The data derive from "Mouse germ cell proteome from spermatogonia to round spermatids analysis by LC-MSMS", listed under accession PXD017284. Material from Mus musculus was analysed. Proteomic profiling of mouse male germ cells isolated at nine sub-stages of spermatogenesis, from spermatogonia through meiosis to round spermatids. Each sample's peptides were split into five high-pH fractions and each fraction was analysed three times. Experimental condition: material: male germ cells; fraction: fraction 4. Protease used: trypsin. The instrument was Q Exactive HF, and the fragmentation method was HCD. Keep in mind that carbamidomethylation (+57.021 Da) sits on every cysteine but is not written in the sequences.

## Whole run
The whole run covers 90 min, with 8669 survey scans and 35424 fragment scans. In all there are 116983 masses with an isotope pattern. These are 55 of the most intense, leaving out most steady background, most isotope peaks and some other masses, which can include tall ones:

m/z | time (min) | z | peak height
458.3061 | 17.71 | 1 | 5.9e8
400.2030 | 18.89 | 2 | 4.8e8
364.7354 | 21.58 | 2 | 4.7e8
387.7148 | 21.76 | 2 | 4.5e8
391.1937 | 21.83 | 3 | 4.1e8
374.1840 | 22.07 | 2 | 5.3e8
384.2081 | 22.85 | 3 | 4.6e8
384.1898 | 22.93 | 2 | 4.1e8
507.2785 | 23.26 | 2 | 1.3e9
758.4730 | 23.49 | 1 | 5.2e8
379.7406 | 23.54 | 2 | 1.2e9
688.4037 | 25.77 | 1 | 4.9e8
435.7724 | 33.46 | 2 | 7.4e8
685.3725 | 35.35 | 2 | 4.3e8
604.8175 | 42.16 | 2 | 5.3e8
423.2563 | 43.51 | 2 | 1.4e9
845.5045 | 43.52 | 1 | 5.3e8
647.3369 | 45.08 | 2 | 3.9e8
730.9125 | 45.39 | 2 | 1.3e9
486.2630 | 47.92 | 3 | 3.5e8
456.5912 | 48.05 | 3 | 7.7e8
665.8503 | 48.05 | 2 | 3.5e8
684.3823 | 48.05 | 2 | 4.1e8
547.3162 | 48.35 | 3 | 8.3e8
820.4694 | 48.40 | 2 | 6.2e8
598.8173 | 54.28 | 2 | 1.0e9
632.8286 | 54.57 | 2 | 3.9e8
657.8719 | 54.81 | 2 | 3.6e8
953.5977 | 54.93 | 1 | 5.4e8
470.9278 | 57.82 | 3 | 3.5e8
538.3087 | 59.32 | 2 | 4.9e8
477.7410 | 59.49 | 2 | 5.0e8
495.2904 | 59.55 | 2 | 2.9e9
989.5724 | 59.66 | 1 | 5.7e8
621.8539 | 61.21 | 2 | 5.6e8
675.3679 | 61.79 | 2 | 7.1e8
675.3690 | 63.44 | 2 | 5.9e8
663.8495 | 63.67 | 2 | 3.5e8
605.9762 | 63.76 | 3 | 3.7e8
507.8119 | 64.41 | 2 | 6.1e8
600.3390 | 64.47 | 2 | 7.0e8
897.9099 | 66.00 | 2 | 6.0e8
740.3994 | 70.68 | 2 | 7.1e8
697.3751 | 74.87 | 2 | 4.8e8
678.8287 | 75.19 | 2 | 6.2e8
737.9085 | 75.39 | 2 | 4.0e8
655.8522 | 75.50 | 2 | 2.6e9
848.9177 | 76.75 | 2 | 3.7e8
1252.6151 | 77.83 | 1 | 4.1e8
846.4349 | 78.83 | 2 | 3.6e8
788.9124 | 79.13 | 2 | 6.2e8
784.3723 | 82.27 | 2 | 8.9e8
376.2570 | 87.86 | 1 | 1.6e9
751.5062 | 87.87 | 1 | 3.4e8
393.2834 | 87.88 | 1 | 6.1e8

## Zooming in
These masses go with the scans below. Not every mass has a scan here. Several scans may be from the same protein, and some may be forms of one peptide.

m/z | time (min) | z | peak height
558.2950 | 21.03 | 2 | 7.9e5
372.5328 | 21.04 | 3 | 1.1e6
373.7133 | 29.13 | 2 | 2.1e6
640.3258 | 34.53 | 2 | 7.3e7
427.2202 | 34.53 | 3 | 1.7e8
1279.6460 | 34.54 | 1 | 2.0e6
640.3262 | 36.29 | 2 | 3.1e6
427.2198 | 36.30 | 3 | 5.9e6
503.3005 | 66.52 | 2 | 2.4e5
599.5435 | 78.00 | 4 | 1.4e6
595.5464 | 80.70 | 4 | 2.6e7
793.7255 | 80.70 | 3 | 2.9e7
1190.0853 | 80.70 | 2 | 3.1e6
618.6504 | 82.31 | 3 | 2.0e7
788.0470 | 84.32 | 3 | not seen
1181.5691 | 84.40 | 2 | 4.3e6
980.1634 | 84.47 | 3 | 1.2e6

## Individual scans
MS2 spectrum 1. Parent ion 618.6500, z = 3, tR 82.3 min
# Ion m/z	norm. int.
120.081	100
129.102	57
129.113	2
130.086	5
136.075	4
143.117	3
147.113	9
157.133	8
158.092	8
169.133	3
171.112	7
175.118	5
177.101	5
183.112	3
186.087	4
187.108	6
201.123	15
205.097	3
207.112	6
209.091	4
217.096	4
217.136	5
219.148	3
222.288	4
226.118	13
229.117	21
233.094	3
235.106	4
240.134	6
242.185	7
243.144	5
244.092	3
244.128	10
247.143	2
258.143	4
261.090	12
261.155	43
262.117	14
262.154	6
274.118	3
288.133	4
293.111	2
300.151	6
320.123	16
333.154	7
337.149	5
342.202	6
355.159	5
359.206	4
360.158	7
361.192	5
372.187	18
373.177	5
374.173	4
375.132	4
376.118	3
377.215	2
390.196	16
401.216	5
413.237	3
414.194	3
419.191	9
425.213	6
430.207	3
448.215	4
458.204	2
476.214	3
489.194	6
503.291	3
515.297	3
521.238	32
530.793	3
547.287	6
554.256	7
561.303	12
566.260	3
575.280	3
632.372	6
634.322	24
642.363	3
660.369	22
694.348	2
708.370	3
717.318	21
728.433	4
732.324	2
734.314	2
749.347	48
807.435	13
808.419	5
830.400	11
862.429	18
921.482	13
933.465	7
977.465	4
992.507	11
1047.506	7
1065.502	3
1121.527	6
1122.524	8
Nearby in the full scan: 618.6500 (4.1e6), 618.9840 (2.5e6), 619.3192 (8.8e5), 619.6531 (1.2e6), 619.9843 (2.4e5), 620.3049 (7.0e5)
Best hit: LKGFDVFNALDLMENK
How sure: 99%
Marked peaks:
120.081 → immonium F
129.102 → y1-H2O
130.086 → y1-NH3
147.113 → y1
158.092 → int NA-CO
177.101 → int GF-CO
186.087 → int NA
201.123 → int LD-CO
205.097 → int GF
219.148 → int VF-CO
229.117 → int LD
233.094 → int ME-CO
242.185 → b2
243.144 → y2-H2O
244.092 → int EN
244.128 → y2-NH3
247.143 → int VF
261.090 → int ME
261.155 → y2
262.117 → int FN
320.123 → int GFD
333.154 → int FNA
342.202 → int LDL
360.158 → int DLM
372.187 → y3-H2O
373.177 → y3-NH3
374.173 → int LME
375.132 → int MEN
390.196 → y3
413.237 → int ALDL
414.194 → int NALD
419.191 → int GFDV
448.215 → int KGFD
476.214 → int DVFN
521.238 → y4
561.303 → b5
632.372 → a6
634.322 → y5
642.363 → b6-H2O
660.369 → b6
732.324 → y6-NH3
749.347 → y6
807.435 → b7
862.429 → y7
921.482 → b8
933.465 → y8
992.507 → b9
1047.506 → y9

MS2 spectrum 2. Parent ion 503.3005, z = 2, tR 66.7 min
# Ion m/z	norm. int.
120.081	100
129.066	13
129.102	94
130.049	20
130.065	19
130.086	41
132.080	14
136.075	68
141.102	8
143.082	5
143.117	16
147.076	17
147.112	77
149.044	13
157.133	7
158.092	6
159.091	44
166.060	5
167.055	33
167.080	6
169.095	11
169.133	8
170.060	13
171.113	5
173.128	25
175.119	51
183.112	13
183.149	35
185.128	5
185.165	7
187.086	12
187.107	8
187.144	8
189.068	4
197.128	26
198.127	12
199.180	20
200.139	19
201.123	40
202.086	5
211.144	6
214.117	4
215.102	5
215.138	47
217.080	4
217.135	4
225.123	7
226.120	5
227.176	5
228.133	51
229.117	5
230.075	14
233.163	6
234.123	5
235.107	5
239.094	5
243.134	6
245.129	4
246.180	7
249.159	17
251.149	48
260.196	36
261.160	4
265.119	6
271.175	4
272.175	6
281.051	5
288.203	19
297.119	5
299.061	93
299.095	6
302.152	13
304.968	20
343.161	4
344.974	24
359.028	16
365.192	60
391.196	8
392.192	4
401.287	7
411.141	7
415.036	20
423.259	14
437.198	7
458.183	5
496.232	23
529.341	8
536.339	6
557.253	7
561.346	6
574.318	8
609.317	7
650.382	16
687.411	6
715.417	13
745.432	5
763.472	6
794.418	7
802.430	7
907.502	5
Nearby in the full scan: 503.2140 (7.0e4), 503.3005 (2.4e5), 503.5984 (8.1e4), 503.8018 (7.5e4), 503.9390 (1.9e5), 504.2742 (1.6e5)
Best hit: ELINIYLK
How sure: 99%
Marked peaks:
129.102 → y1-H2O
130.086 → y1-NH3
136.075 → immonium Y
147.112 → y1
215.138 → a2
225.123 → b2-H2O
243.134 → b2
260.196 → y2
423.259 → y3
536.339 → y4
650.382 → y5
763.472 → y6
Likely co-fragmented peptide: LHNMIVDLDNVVK, charge 3, m/z 503.94; its peaks: y2 246.180, b2 251.149, b3 365.192, b4 496.232, y5 574.318, b5 609.317, y7 802.430

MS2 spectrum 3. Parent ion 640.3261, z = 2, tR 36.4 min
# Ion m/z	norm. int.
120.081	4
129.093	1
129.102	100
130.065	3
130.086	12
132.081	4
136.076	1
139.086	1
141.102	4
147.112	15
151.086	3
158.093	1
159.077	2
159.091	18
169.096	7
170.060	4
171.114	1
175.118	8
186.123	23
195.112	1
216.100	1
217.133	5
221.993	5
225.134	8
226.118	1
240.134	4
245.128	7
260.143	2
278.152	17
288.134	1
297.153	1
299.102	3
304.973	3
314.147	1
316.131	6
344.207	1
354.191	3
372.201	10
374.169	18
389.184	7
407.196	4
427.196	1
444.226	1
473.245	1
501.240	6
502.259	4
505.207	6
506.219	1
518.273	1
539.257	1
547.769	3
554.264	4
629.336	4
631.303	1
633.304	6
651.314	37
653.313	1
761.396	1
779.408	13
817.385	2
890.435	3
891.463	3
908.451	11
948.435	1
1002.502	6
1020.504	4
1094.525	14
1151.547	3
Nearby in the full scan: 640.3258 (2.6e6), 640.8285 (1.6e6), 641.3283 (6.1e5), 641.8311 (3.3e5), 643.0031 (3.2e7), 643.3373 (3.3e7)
Best hit: GKWEKPFEMK
How sure: 99%
Marked peaks:
120.081 → immonium F
129.102 → y1-H2O
130.086 → y1-NH3
147.112 → y1
159.091 → immonium W
169.096 → b2-NH3
186.123 → b2
217.133 → int PF-CO
245.128 → int PF
260.143 → y2-H2O
278.152 → y2
288.134 → int WE-CO
316.131 → int WE
344.207 → a3
354.191 → b3-H2O
372.201 → b3
374.169 → int PFE
389.184 → y3-H2O
407.196 → y3
501.240 → b4
505.207 → int PFEM
539.257 → y8-NH3++
547.769 → y8++
554.264 → y4
629.336 → b5
633.304 → y5-H2O
651.314 → y5
761.396 → y6-H2O
779.408 → y6
890.435 → y7-H2O
908.451 → y7
1002.502 → b8
1094.525 → y8

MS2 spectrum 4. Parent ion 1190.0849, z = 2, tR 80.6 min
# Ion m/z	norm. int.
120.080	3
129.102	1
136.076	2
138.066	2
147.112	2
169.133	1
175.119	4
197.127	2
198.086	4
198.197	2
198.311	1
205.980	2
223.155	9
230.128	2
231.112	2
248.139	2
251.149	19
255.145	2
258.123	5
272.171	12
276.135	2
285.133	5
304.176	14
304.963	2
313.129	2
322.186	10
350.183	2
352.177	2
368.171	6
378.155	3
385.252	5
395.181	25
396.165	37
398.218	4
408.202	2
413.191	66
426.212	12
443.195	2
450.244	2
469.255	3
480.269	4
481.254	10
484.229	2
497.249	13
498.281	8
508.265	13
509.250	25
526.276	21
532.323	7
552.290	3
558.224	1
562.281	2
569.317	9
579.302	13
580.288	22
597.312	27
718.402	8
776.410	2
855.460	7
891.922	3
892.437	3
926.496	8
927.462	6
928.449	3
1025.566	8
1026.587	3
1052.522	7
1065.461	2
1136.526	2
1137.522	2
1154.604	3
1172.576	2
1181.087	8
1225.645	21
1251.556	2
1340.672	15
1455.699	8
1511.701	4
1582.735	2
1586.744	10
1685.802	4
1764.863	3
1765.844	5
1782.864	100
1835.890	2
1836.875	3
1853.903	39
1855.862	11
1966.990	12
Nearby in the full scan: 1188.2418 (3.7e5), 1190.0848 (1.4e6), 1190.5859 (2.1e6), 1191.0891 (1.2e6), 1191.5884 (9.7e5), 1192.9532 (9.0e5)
Best hit: QFHLAPVMDDAEVAHWFLPR
How sure: 99%
Marked peaks:
120.080 → immonium F
169.133 → int PV-CO
175.119 → y1
197.127 → int PV
223.155 → int HL-CO
248.139 → a2
251.149 → int HL
255.145 → y2-NH3
258.123 → b2-H2O
272.171 → y2
276.135 → b2
285.133 → int FH
322.186 → int HLA
385.252 → y3
395.181 → b3-H2O
396.165 → b3-NH3
398.218 → int FHL
413.191 → b3
443.195 → int PVMD
469.255 → int FHLA
498.281 → a4
508.265 → b4-H2O
509.250 → b4-NH3
526.276 → b4
532.323 → y4
558.224 → int PVMDD
569.317 → a5
579.302 → b5-H2O
580.288 → b5-NH3
597.312 → b5
718.402 → y5
776.410 → b7-NH3
855.460 → y6
926.496 → y7
927.462 → y16++
1025.566 → y8
1052.522 → y18++
1136.526 → b10-H2O
1137.522 → b10-H2O 13C
1154.604 → y9
1181.087 → prec-H2O++
1225.645 → y10
1340.672 → y11
1455.699 → y12
1586.744 → y13
1685.802 → y14
1764.863 → y15-H2O
1765.844 → y15-NH3
1782.864 → y15
1835.890 → y16-H2O
1836.875 → y16-NH3
1853.903 → y16
1966.990 → y17

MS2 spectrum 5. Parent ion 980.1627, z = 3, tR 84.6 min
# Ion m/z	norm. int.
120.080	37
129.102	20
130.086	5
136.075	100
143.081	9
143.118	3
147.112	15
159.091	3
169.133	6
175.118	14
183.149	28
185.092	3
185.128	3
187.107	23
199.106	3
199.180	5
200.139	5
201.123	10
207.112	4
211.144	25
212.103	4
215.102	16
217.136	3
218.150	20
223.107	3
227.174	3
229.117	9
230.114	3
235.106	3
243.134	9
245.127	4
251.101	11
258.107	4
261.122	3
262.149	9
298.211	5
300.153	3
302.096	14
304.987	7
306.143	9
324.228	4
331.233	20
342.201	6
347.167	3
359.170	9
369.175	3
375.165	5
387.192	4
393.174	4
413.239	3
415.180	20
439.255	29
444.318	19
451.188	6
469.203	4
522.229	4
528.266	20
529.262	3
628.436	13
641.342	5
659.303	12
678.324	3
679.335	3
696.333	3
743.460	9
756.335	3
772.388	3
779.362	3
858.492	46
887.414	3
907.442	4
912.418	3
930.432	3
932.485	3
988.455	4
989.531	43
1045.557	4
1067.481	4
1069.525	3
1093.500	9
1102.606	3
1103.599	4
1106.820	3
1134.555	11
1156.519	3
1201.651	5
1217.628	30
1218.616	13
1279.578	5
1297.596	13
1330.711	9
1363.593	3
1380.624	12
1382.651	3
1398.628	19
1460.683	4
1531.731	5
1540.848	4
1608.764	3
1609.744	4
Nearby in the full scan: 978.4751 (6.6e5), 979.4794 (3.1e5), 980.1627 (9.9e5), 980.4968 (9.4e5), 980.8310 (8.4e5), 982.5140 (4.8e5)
Best hit: AAYSFYNIHTETPLLDLMN(+0.98)DALIIAK
How sure: 99%
Marked peaks:
120.080 → immonium F
129.102 → y1-H2O
130.086 → y1-NH3
136.075 → immonium Y
143.081 → b2
147.112 → y1
183.149 → int PL-CO
185.128 → int AL
199.106 → int TP
199.180 → int LL-CO
200.139 → y2-H2O
201.123 → y2-NH3
207.112 → int AY-CO
211.144 → int PL
218.150 → y2
223.107 → int YS-CO
227.174 → int LL
229.117 → int LD
235.106 → int AY
251.101 → int YS
298.211 → int ALI
300.153 → int DAL
302.096 → int N(+0.98)DA
306.143 → b3
324.228 → int PLL
331.233 → y3
342.201 → int LLD
375.165 → b4-H2O
393.174 → b4
413.239 → int DALI
415.180 → int N(+0.98)DAL
439.255 → int PLLD
444.318 → y4
469.203 → int AYSF
522.229 → b5-H2O
628.436 → y6
743.460 → y7
858.492 → y8
912.418 → b8-H2O
930.432 → b8
989.531 → y9
1067.481 → b9
1102.606 → y10
1103.599 → y10 13C
1217.628 → y11
1279.578 → b11-H2O
1297.596 → b11
1330.711 → y12
1380.624 → b12-H2O
1398.628 → b12
1540.848 → y14
1608.764 → b14

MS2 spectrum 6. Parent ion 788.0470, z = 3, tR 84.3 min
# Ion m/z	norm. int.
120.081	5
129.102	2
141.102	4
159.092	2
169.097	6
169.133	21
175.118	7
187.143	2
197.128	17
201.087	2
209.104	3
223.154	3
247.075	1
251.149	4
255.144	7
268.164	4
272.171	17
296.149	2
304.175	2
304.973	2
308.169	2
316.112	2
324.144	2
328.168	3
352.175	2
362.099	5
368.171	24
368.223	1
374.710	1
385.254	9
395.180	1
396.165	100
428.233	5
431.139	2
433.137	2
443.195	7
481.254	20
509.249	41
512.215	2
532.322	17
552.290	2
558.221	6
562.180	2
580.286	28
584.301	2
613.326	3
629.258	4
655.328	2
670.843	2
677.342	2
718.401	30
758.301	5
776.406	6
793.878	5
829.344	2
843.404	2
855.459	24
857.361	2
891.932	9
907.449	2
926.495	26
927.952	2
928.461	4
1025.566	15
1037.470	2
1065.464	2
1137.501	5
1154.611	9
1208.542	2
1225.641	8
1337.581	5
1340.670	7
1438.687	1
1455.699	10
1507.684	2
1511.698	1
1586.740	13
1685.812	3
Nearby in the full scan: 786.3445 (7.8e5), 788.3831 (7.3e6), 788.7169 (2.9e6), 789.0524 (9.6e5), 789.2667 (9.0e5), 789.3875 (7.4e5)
Relative to scan 4, this peptide measures about 17.04 Da lighter. Recurring here: scan 4's y7, y8, y9, y10, y11, y12, y13 and y14. Shifted by that mass: that scan's b3 to 396.165, b4 to 509.249, b5 to 580.286.
Best hit: (-17.03)-QFHLAPVMDDAEVAHWFLPR
How sure: 99%
Marked peaks:
120.081 → immonium F
141.102 → int AP-CO
159.092 → immonium W
169.097 → int AP
169.133 → int PV-CO
175.118 → y1
197.128 → int PV
201.087 → int AE
209.104 → int AH
223.154 → int HL-CO
247.075 → int MD
251.149 → int HL
255.144 → y2-NH3
268.164 → int APV
272.171 → y2
296.149 → int HW-CO
308.169 → int VAH
316.112 → int DAE
324.144 → int HW
328.168 → int PVM
362.099 → int MDD
368.171 → a3
385.254 → y3
395.180 → int AHW
396.165 → b3
428.233 → y6++
431.139 → int DDAE
433.137 → int MDDA
443.195 → int PVMD
481.254 → a4
509.249 → b4
532.322 → y4
552.290 → a5
558.221 → int PVMDD
580.286 → b5
613.326 → y10++
629.258 → int PVMDDA
670.843 → y11++
677.342 → b6
718.401 → y5
776.406 → b7
793.878 → y13++
843.404 → y14++
855.459 → y6
891.932 → y15++
907.449 → b8
926.495 → y7
1025.566 → y8
1037.470 → b18-NH3++
1137.501 → b10
1154.611 → y9
1208.542 → b11
1225.641 → y10
1337.581 → b12
1340.670 → y11
1455.699 → y12
1507.684 → b14
1586.740 → y13
1685.812 → y14

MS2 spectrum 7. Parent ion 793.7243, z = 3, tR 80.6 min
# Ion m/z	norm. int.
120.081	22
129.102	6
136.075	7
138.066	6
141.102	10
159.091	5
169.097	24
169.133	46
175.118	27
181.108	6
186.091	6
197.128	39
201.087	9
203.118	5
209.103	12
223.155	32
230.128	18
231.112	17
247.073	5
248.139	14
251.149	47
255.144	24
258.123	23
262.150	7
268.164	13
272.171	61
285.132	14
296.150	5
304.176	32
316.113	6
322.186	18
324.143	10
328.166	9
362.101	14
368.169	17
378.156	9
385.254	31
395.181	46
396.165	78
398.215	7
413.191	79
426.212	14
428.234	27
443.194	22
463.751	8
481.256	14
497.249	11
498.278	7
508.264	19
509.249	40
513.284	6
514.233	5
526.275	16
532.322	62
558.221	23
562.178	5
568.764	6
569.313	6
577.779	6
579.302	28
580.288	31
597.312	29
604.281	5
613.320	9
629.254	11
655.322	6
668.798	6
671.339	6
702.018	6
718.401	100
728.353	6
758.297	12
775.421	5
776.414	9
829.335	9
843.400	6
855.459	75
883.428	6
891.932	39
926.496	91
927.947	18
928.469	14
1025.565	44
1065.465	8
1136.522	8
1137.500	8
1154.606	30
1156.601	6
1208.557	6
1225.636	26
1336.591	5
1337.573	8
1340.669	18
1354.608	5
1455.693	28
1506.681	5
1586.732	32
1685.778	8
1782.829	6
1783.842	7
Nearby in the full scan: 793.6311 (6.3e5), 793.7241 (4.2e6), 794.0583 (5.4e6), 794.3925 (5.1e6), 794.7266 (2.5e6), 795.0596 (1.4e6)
Same neutral mass as scan 4, at another charge and at about the same time. Recurring here: scan 4's y6, y7, y8, y9, y10, y11, y12 and y13.
Best hit: QFHLAPVMDDAEVAHWFLPR
How sure: 99%
Marked peaks:
120.081 → immonium F
141.102 → int AP-CO
159.091 → immonium W
169.097 → int AP
169.133 → int PV-CO
175.118 → y1
181.108 → int AH-CO
197.128 → int PV
201.087 → int AE
209.103 → int AH
223.155 → int HL-CO
247.073 → int MD
248.139 → a2
251.149 → int HL
255.144 → y2-NH3
258.123 → b2-H2O
268.164 → int APV
272.171 → y2
285.132 → int FH
296.150 → int HW-CO
316.113 → int DAE
322.186 → int HLA
324.143 → int HW
328.166 → int PVM
362.101 → int MDD
385.254 → y3
395.181 → b3-H2O
396.165 → b3-NH3
398.215 → int FHL
413.191 → b3
428.234 → y6++
443.194 → int PVMD
463.751 → y7++
498.278 → a4
508.264 → b4-H2O
509.249 → b4-NH3
513.284 → y8++
526.275 → b4
532.322 → y4
558.221 → int PVMDD
568.764 → b10-H2O++
569.313 → a5
579.302 → b5-H2O
580.288 → b5-NH3
597.312 → b5
604.281 → b11-H2O++
613.320 → y10++
629.254 → int PVMDDA
668.798 → b12-H2O++
702.018 → y18+++
718.401 → y5
728.353 → y12++
775.421 → b7-H2O
843.400 → y14++
855.459 → y6
891.932 → y15++
926.496 → y7
1025.565 → y8
1136.522 → b10-H2O
1137.500 → b10-NH3
1154.606 → y9
1225.636 → y10
1336.591 → b12-H2O
1337.573 → b12-NH3
1340.669 → y11
1354.608 → b12
1455.693 → y12
1586.732 → y13

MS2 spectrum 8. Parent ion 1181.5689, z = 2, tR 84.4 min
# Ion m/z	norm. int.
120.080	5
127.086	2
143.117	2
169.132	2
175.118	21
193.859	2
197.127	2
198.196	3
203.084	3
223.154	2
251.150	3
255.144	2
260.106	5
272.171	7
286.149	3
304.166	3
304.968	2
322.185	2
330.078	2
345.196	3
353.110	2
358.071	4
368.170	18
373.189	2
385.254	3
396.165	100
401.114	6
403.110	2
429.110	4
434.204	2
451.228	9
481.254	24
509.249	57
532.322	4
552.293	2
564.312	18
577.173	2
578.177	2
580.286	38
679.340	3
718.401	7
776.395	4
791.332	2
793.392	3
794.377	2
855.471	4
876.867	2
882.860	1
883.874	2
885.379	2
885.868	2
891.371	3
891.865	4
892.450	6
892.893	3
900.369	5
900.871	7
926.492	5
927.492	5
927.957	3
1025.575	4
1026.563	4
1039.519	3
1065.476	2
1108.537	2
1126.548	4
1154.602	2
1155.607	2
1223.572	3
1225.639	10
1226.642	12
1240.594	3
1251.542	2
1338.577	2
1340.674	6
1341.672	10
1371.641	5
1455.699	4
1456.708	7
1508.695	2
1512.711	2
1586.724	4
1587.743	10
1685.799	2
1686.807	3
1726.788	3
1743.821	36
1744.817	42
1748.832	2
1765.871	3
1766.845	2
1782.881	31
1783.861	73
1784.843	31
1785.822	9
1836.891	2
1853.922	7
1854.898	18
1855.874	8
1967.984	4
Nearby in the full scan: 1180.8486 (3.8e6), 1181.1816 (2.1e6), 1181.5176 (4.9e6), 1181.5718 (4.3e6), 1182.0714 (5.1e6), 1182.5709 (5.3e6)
Same neutral mass as scan 6, at another charge and at about the same time. Shared peaks include that scan's y7, y8, y9, y10, y11, y12, y13 and y14.
Best hit: (-17.03)-QFHLAPVMDDAEVAHWFLPR
How sure: 99%
Marked peaks:
120.080 → immonium F
169.132 → int PV-CO
175.118 → y1
197.127 → int PV
223.154 → int HL-CO
251.150 → int HL
255.144 → y2-NH3
272.171 → y2
322.185 → int HLA
368.170 → a3
385.254 → y3
396.165 → b3
481.254 → a4
509.249 → b4
532.322 → y4
552.293 → a5
580.286 → b5
718.401 → y5
776.395 → b7
855.471 → y6
926.492 → y7
927.492 → y7 13C
1025.575 → y8
1154.602 → y9
1155.607 → y9 13C
1225.639 → y10
1226.642 → y10 13C
1340.674 → y11
1341.672 → y11 13C
1455.699 → y12
1456.708 → y12 13C
1586.724 → y13
1685.799 → y14
1686.807 → y14 13C
1782.881 → y15
1836.891 → y16-NH3
1853.922 → y16

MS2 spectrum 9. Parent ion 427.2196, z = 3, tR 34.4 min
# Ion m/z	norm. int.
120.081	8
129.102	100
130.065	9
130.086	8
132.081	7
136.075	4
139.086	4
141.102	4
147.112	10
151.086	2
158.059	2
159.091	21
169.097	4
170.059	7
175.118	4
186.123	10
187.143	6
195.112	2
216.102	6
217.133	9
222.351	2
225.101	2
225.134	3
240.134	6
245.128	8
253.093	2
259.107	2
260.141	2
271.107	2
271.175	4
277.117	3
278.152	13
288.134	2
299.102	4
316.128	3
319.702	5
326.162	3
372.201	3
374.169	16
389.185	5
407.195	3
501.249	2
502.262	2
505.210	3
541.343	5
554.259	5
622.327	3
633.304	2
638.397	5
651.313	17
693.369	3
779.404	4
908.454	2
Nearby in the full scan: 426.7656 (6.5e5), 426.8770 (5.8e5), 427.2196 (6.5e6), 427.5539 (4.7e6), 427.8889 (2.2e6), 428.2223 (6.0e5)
The same neutral mass as scan 3, at another charge, but 2 min earlier. The peaks in common include that scan's b4, y1, y2, y3, y4, y5, y6 and y7.
Best hit: GKWEKPFEMK
How sure: 99%
Marked peaks:
120.081 → immonium F
129.102 → y1-H2O
130.086 → y1-NH3
147.112 → y1
159.091 → immonium W
169.097 → b2-NH3
186.123 → b2
260.141 → y2-H2O
278.152 → y2
326.162 → y5++
372.201 → b3
374.169 → int PFE
389.185 → y3-H2O
407.195 → y3
501.249 → b4
502.262 → int EKPF
505.210 → int PFEM
554.259 → y4
633.304 → y5-H2O
651.313 → y5
779.404 → y6
908.454 → y7

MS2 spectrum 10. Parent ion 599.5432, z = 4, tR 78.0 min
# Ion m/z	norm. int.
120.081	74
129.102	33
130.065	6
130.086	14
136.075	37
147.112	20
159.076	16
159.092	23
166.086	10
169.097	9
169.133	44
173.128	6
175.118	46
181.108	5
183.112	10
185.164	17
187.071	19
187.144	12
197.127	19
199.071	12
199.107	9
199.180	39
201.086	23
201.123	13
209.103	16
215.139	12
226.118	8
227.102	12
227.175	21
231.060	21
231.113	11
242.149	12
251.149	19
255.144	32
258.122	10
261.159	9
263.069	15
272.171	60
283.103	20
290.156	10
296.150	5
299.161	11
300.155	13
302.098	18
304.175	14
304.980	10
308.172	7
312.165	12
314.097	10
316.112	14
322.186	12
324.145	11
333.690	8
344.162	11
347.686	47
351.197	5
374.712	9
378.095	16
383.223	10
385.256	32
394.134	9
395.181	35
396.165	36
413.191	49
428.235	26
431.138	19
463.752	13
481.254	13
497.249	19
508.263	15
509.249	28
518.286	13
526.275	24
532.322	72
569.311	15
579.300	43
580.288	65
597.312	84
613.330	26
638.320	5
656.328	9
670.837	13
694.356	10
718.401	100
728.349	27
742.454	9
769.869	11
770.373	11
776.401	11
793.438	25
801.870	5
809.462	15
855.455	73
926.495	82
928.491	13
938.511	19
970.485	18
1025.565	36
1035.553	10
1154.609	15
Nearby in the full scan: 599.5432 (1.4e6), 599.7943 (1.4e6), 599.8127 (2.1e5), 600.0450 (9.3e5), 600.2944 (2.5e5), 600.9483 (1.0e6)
Relative to scan 4, the neutral mass is about 15.99 Da heavier. Shared peaks include that scan's y2, y3, y4, y5, y6, y7, y8 and y9.
Best hit: QFHLAPVM(+15.99)DDAEVAHWFLPR
How sure: 99%
Marked peaks:
120.081 → immonium F
159.076 → int DA-CO
159.092 → immonium W
169.097 → int AP
169.133 → int PV-CO
175.118 → y1
181.108 → int AH-CO
187.071 → int DA
197.127 → int PV
201.086 → int AE
209.103 → int AH
231.060 → int DD
251.149 → int HL
255.144 → y2-NH3
258.122 → b2-H2O
261.159 → int FL
263.069 → int M(+15.99)D
272.171 → y2
290.156 → b5-H2O++
296.150 → int HW-CO
299.161 → b5++
300.155 → int AEV
302.098 → int DDA
308.172 → int VAH
316.112 → int DAE
322.186 → int HLA
324.145 → int HW
344.162 → int PVM(+15.99)
347.686 → b6++
378.095 → int M(+15.99)DD
385.256 → y3
395.181 → b3-H2O
396.165 → b3-NH3
413.191 → b3
428.235 → y6++
431.138 → int DDAE
463.752 → y7++
508.263 → b4-H2O
509.249 → b4-NH3
526.275 → b4
532.322 → y4
579.300 → b5-H2O
580.288 → b5-NH3
597.312 → b5
613.330 → y10++
670.837 → y11++
718.401 → y5
728.349 → y12++
769.869 → y13-CH4SO++
770.373 → y13-CH4SO++ 13C
776.401 → b7-NH3
793.438 → b7
801.870 → y13++
855.455 → y6
926.495 → y7
1025.565 → y8
1154.609 → y9

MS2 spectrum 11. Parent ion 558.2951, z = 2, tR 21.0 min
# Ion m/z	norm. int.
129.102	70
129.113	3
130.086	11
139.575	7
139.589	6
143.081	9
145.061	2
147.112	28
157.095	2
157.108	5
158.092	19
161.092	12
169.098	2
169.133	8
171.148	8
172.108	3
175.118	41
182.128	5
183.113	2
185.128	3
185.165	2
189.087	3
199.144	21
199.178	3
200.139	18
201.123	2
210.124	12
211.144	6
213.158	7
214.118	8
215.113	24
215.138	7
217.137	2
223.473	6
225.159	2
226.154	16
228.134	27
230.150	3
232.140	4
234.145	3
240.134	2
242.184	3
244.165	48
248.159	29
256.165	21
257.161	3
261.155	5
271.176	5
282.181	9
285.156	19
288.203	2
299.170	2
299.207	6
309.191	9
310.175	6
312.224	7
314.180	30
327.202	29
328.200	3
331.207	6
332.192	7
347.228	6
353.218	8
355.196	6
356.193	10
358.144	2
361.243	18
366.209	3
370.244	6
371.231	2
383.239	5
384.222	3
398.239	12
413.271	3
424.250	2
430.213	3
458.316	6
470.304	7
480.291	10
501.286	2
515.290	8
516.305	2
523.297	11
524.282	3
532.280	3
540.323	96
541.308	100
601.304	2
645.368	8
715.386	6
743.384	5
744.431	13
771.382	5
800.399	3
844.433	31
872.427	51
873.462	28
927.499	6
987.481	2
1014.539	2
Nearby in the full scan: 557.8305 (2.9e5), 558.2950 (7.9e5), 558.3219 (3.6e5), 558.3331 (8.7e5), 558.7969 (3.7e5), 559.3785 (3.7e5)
Best hit: TSGLRPMEPK
How sure: 99%
Marked peaks:
129.102 → y1-H2O
129.113 → immonium R
130.086 → y1-NH3
147.112 → y1
161.092 → a2
189.087 → b2
226.154 → y2-H2O
244.165 → y2
355.196 → y3-H2O
515.290 → b5
601.304 → y5
715.386 → a7
743.384 → b7
844.433 → a8
872.427 → b8
927.499 → y8
1014.539 → y9

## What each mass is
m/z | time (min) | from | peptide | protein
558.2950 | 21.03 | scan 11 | TSGLRPMEPK | Nmt2
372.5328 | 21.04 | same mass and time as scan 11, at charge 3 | TSGLRPMEPK | Nmt2
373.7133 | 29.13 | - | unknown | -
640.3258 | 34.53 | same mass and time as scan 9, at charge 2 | GKWEKPFEMK | SERPINA1 of Bos taurus, a contaminant
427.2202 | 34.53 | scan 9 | GKWEKPFEMK | SERPINA1 of Bos taurus, a contaminant
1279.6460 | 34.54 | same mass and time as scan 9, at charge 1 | GKWEKPFEMK | SERPINA1 of Bos taurus, a contaminant
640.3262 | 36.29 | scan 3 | GKWEKPFEMK | SERPINA1 of Bos taurus, a contaminant
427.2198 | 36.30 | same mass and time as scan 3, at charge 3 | GKWEKPFEMK | SERPINA1 of Bos taurus, a contaminant
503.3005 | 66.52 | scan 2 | ELINIYLK | Nmt2
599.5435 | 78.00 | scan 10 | QFHLAPVM(+15.99)DDAEVAHWFLPR | Nmt2
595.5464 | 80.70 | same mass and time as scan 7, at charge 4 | QFHLAPVMDDAEVAHWFLPR | Nmt2
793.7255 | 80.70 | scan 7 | QFHLAPVMDDAEVAHWFLPR | Nmt2
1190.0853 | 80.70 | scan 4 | QFHLAPVMDDAEVAHWFLPR | Nmt2
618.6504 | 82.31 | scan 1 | LKGFDVFNALDLMENK | Nmt2
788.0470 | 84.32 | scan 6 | (-17.03)-QFHLAPVMDDAEVAHWFLPR | Nmt2
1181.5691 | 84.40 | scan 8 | (-17.03)-QFHLAPVMDDAEVAHWFLPR | Nmt2
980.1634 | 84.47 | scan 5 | AAYSFYNIHTETPLLDLMN(+0.98)DALIIAK | Nmt2

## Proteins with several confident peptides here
- Scans 1, 2, 4, 5, 6, 7, 8, 10 and 11: 5 peptides of Glycylpeptide N-tetradecanoyltransferase 2 (Nmt2, O70311). These scans cover residues 368-377, 384-411 and 451-492 of its 529 residues.